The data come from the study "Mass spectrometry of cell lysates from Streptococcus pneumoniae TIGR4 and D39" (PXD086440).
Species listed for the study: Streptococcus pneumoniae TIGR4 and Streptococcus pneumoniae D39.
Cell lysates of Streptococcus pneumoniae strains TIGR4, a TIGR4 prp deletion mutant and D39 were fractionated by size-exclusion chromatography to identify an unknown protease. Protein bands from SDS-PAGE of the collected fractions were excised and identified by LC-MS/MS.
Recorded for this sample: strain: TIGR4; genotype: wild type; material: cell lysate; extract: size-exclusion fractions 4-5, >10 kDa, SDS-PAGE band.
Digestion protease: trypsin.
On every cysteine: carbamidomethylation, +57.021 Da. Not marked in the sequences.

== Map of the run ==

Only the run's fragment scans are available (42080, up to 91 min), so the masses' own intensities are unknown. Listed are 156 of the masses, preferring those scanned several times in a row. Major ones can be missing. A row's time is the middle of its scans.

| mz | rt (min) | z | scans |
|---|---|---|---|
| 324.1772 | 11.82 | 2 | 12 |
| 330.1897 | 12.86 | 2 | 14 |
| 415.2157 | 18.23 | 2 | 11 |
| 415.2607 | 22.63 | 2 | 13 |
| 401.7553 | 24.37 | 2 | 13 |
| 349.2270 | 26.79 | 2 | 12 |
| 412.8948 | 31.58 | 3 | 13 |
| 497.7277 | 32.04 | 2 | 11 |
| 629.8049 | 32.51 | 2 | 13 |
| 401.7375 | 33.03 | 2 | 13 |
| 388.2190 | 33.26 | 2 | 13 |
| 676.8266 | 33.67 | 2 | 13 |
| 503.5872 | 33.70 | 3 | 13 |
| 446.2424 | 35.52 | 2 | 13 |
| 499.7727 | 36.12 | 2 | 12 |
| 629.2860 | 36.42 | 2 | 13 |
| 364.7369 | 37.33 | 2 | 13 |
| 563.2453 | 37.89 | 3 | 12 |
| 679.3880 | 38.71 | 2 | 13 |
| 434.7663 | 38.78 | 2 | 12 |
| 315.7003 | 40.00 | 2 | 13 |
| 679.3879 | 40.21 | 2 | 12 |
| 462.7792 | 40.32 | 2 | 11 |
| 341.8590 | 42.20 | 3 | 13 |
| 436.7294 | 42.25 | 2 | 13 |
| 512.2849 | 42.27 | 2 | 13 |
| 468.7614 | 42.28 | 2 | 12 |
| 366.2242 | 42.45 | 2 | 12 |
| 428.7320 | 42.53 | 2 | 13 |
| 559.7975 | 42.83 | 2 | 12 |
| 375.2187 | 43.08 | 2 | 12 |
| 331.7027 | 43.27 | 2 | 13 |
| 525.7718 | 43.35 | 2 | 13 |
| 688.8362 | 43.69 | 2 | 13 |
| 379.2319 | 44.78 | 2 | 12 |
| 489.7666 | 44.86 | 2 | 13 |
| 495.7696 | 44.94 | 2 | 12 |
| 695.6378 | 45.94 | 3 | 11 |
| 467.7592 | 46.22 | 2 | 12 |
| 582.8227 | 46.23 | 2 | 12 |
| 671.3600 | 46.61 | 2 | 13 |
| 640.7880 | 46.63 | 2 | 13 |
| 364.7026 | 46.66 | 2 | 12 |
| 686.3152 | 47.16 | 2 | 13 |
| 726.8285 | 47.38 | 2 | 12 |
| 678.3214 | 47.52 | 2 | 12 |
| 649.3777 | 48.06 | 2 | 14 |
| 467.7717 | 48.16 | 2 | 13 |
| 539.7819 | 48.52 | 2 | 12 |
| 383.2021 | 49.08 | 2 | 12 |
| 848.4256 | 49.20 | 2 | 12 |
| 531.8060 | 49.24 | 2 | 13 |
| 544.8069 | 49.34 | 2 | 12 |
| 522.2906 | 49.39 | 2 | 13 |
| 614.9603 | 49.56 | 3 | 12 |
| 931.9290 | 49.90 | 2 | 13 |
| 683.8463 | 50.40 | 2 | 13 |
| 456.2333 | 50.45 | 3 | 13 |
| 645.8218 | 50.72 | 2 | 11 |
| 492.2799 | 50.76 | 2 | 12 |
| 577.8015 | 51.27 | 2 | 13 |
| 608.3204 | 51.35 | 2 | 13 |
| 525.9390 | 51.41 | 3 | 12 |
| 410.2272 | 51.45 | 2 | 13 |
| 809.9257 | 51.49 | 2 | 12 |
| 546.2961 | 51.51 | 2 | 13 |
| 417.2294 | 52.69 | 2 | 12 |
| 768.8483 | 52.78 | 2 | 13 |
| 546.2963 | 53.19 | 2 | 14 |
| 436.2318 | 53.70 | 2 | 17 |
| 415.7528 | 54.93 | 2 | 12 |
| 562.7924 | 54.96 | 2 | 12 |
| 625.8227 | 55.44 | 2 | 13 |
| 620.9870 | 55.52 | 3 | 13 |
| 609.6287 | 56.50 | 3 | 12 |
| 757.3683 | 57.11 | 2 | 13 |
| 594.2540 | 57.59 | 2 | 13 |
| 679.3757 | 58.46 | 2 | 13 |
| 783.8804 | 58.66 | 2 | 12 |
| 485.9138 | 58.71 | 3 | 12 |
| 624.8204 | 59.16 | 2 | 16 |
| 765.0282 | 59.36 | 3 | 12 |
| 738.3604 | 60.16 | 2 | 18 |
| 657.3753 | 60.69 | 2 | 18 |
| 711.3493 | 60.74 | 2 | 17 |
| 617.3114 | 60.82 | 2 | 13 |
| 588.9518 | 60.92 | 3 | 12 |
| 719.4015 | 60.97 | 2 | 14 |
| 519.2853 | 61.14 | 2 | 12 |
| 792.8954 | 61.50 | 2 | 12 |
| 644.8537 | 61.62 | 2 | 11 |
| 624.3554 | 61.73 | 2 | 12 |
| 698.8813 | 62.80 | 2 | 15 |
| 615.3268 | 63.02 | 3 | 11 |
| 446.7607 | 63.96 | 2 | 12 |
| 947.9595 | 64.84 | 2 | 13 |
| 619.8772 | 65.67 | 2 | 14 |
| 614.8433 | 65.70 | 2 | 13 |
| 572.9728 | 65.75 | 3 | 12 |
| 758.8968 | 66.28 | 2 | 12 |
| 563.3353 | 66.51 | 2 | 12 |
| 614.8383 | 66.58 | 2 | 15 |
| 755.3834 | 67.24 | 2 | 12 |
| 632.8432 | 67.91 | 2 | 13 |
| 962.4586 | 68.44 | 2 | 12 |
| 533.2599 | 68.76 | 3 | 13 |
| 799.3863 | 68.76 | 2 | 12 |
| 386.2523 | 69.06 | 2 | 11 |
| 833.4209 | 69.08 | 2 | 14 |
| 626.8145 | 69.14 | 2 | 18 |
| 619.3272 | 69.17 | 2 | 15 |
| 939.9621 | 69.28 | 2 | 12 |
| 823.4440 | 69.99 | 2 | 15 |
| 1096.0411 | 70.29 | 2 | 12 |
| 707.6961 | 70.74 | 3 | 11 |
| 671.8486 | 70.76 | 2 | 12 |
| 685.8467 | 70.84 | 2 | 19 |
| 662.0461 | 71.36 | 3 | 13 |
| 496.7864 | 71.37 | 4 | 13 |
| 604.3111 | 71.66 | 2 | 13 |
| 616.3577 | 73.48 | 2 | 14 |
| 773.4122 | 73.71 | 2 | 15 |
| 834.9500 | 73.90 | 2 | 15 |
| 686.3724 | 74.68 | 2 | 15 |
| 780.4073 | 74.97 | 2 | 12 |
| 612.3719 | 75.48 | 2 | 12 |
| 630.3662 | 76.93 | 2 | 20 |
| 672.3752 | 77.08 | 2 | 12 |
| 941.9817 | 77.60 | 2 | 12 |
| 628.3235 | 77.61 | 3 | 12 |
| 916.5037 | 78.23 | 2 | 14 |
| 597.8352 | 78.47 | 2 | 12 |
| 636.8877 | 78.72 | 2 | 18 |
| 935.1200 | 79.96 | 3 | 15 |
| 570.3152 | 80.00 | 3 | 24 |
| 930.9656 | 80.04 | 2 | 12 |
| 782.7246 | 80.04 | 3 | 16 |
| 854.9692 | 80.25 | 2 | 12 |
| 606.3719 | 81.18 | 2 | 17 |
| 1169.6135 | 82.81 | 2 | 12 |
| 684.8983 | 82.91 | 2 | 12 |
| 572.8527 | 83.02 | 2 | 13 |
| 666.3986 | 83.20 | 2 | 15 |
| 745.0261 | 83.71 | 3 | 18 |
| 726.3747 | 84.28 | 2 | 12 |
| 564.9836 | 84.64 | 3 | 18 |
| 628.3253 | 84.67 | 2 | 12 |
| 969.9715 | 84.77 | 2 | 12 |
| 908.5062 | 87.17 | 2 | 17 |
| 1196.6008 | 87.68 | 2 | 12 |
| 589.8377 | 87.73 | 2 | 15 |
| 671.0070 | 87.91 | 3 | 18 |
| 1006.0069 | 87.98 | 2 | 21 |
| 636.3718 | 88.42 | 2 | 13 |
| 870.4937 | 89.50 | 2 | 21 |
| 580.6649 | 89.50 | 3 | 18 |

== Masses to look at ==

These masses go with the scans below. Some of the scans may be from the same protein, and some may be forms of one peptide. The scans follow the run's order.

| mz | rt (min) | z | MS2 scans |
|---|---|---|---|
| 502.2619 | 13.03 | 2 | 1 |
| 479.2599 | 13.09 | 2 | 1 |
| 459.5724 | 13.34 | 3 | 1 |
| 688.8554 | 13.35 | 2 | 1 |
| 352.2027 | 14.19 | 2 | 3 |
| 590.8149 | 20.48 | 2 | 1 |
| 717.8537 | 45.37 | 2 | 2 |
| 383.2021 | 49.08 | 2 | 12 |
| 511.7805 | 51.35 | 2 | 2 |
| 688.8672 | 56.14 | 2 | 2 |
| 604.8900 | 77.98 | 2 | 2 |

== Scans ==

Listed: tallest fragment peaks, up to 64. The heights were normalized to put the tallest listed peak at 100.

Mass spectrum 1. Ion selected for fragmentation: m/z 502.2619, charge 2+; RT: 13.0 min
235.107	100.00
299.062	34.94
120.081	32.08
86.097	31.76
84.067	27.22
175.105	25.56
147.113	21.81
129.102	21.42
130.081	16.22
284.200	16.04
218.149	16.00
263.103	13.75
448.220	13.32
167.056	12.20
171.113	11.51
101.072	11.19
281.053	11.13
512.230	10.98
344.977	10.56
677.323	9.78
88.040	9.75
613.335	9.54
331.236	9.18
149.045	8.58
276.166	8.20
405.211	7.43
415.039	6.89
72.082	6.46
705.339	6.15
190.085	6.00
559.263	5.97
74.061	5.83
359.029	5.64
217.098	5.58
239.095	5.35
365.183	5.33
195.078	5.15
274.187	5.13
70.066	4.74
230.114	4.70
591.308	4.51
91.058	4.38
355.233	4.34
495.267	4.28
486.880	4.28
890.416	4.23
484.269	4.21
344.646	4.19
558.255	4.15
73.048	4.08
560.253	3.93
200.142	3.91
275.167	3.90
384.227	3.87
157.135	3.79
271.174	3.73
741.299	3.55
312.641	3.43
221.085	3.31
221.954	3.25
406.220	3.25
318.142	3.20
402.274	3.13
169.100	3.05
Likeliest peptide: IGQNSVETR
Confidence: very likely
Interpreted peaks: immonium V 72.082; immonium T 74.061; immonium L/I 86.097; immonium Q 101.072; b2 171.113; a3 271.174; y2 276.166; y3 405.211; y5 591.308; y6 705.339; y8 890.416

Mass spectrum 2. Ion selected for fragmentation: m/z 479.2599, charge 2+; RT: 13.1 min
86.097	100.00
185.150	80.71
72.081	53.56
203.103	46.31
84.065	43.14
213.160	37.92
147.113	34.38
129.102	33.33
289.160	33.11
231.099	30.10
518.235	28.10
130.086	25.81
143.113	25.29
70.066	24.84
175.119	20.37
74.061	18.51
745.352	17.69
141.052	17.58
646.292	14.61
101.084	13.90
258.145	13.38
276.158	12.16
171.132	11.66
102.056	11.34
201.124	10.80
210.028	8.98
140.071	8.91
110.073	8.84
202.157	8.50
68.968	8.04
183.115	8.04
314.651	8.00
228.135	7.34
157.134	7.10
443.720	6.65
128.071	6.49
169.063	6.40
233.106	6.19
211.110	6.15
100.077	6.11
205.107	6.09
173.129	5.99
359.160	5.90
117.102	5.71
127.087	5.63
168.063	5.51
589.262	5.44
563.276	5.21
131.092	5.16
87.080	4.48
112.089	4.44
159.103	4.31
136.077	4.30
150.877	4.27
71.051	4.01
Likeliest peptide: IVVQGGDNR
Confidence: near certain
Interpreted peaks: immonium V 72.081; immonium L/I 86.097; y1 175.119; b2 213.160; y2 289.160; y5 518.235; y6 646.292; y7 745.352

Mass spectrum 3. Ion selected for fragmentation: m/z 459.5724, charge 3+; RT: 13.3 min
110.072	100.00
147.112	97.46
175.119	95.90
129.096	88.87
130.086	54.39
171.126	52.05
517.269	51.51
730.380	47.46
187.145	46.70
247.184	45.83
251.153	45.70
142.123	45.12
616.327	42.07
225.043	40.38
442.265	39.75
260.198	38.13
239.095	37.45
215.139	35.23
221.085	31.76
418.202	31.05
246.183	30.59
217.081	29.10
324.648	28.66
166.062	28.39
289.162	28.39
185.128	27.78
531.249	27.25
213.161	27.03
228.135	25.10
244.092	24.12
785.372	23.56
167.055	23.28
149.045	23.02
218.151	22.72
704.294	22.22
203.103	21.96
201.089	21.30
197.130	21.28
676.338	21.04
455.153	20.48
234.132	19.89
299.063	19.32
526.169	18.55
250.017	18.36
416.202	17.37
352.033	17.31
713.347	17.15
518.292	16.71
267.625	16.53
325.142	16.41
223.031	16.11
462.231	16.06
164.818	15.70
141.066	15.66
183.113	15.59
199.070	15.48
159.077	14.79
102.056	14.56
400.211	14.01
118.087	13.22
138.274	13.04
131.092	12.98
Likeliest peptide: LHGTTHNVVQDR
Confidence: very likely
Interpreted peaks: immonium H 110.072; y1 175.119; y3-NH3++ 201.089; b2 251.153; y3 418.202; y4 517.269; y5 616.327; y6-NH3 713.347; y6 730.380

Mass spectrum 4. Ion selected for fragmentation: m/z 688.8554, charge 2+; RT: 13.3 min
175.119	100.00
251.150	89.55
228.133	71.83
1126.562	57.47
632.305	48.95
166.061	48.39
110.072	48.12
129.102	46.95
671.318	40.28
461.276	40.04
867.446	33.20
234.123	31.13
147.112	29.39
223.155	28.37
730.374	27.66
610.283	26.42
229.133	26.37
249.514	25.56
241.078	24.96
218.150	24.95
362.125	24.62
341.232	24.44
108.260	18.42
The same neutral mass as scan 3, at another charge and at about the same time. Recurring here: scan 3's b2, y1 and y6.
Likeliest peptide: LHGTTHNVVQDR
Confidence: very likely
Interpreted peaks: immonium H 110.072; y1 175.119; a2 223.155; VQ internal 228.133; b2 251.150; y11++ 632.305; y6 730.374; y7 867.446; y10 1126.562

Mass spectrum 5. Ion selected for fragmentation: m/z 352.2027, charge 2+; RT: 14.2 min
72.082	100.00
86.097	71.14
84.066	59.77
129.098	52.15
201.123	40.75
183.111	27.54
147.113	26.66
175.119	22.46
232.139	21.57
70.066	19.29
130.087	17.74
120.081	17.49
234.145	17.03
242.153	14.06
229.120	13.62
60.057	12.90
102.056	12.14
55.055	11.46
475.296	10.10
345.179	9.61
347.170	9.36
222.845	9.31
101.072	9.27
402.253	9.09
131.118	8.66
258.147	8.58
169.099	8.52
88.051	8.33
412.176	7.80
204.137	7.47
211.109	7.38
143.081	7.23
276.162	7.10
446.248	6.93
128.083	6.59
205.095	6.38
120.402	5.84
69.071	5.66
Likeliest peptide: not identified

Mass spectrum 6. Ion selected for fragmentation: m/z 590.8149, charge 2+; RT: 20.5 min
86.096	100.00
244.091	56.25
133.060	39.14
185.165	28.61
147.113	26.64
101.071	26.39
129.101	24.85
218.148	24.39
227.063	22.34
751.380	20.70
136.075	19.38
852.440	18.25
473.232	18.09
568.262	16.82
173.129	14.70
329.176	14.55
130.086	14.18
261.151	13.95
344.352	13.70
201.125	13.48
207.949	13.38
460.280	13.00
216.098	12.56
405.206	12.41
Likeliest peptide: ISQTAGYIEAK
Confidence: near certain
Interpreted peaks: immonium L/I 86.096; immonium Q 101.071; y1-H2O 129.101; y1-NH3 130.086; immonium Y 136.075; y1 147.113; a2 173.129; b2 201.125; SQ internal 216.098; y2 218.148; b3 329.176; y4 460.280; y8 852.440

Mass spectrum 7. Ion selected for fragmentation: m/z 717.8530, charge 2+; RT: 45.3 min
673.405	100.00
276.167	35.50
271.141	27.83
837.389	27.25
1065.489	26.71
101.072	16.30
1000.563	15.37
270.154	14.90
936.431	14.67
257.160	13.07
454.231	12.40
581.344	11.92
Likeliest peptide: AAQVEVFNGQDTR
Confidence: very likely
Interpreted peaks: immonium Q 101.072; b3 271.141; y2 276.167; y7 837.389; y9 1065.489

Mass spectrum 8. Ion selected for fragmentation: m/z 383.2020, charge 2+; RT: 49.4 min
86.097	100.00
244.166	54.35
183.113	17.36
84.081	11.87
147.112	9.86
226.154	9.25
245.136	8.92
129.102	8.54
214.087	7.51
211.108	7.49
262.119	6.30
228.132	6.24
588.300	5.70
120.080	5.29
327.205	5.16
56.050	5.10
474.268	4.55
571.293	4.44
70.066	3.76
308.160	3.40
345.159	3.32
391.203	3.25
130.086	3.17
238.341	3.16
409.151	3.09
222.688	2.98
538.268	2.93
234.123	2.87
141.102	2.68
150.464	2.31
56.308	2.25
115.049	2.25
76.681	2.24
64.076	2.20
Likeliest peptide: AVFGM(ox)PK
Confidence: toss-up
Interpreted peaks: immonium P 70.066; immonium K-NH3 84.081; immonium F 120.080; y1-H2O 129.102; y1-NH3 130.086; y1 147.112; y2-H2O 226.154; y2 244.166; y3-CH4SO 327.205; y3 391.203

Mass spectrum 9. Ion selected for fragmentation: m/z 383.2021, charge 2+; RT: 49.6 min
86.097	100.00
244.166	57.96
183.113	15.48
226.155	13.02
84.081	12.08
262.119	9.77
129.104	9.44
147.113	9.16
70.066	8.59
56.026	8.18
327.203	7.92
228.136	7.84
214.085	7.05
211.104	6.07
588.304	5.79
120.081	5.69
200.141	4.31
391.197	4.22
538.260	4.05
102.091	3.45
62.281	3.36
Likeliest peptide: AVFGM(ox)PK
Confidence: toss-up
Interpreted peaks: immonium P 70.066; immonium K-NH3 84.081; immonium F 120.081; y1-H2O 129.104; y1 147.113; y2-H2O 226.155; y2 244.166; y3-CH4SO 327.203; y3 391.197

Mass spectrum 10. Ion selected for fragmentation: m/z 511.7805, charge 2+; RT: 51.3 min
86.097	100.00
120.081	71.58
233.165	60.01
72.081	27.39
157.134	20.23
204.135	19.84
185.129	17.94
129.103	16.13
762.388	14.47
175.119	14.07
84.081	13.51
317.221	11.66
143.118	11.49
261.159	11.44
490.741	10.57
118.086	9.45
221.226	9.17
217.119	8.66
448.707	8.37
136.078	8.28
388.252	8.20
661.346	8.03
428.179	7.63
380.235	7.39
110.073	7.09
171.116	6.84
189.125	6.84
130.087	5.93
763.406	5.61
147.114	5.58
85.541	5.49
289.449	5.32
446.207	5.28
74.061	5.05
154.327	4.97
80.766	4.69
Likeliest peptide: LFTGSEALGK
Confidence: near certain
Interpreted peaks: immonium T 74.061; immonium K-NH3 84.081; immonium L/I 86.097; immonium F 120.081; y1-H2O 129.103; y1-NH3 130.087; y1 147.114; AL-CO internal 157.134; AL internal 185.129; y2 204.135; a2 233.165; b2 261.159; y3 317.221; y4 388.252; y7 661.346; y8 762.388

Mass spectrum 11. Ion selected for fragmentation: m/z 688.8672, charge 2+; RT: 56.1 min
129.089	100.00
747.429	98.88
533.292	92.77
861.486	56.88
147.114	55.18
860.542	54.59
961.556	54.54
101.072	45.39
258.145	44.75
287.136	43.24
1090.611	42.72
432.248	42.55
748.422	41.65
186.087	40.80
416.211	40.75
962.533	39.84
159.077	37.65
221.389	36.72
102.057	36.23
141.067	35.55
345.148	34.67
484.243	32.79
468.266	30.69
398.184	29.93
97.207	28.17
Likeliest peptide: GAGTETITITGVEK
Confidence: near certain
Interpreted peaks: a2 101.072; immonium E 102.057; GT-H2O internal 141.067; y1 147.114; GT internal 159.077; b3 186.087; y2-H2O 258.145; b4 287.136; y4 432.248; y5 533.292; y7 747.429; y9 961.556; y10 1090.611

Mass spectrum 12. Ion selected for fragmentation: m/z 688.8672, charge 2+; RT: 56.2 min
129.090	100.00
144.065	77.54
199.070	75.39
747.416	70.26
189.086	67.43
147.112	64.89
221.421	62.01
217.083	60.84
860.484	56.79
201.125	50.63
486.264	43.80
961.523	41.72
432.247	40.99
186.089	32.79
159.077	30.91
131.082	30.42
The same precursor as scan 11 and at about the same time. Recurring here: that scan's b3, y1, y4 and y7.
Likeliest peptide: GAGTETITITGVEK
Confidence: very likely
Interpreted peaks: y1 147.112; b3 186.089; y4 432.247; y7 747.416

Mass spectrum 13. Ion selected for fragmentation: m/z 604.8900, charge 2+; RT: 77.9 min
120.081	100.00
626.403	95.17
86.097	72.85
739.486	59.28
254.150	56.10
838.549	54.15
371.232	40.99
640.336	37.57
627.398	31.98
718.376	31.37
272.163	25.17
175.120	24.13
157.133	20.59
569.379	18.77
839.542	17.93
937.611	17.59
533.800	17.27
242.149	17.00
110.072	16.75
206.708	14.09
Likeliest peptide: ASIVVLGPILAR
Confidence: near certain
Interpreted peaks: immonium L/I 86.097; y1 175.120; b3-H2O 254.150; b3 272.163; b4 371.232; y5 569.379; y6 626.403; y7 739.486; y8 838.549; y9 937.611

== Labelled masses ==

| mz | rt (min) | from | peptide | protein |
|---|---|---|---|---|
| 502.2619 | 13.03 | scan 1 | IGQNSVETR | psr |
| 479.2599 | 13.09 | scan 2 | IVVQGGDNR | murA1 |
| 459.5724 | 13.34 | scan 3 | LHGTTHNVVQDR | murA1 |
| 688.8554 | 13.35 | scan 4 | LHGTTHNVVQDR | murA1 |
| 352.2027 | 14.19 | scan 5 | unknown | - |
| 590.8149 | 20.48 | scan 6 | ISQTAGYIEAK | murA1 |
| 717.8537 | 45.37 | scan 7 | AAQVEVFNGQDTR | psr |
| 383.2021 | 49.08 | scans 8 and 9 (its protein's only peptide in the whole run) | AVFGM(ox)PK (uncertain) | exo-alpha-sialidase (A0A142F2Y8), if the peptide is right (rests on one peptide) |
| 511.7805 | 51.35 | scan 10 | LFTGSEALGK | psr |
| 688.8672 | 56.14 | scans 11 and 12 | GAGTETITITGVEK | murA1 |
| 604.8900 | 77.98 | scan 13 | ASIVVLGPILAR | murA1 |

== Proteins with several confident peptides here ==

- Scans 1, 7 and 10: 3 peptides of Regulatory protein MsrR (psr, A0A0H2ZMX3). These scans cover residues 129-141, 155-163 and 346-355 of its 424 residues.
- Scans 2, 3, 4, 6, 11, 12 and 13: 5 peptides of UDP-N-acetylglucosamine 1-carboxyvinyltransferase 1 (murA1, Q97NQ4). These scans cover residues 4-12, 97-108, 141-151 and 211-236 of its 427 residues.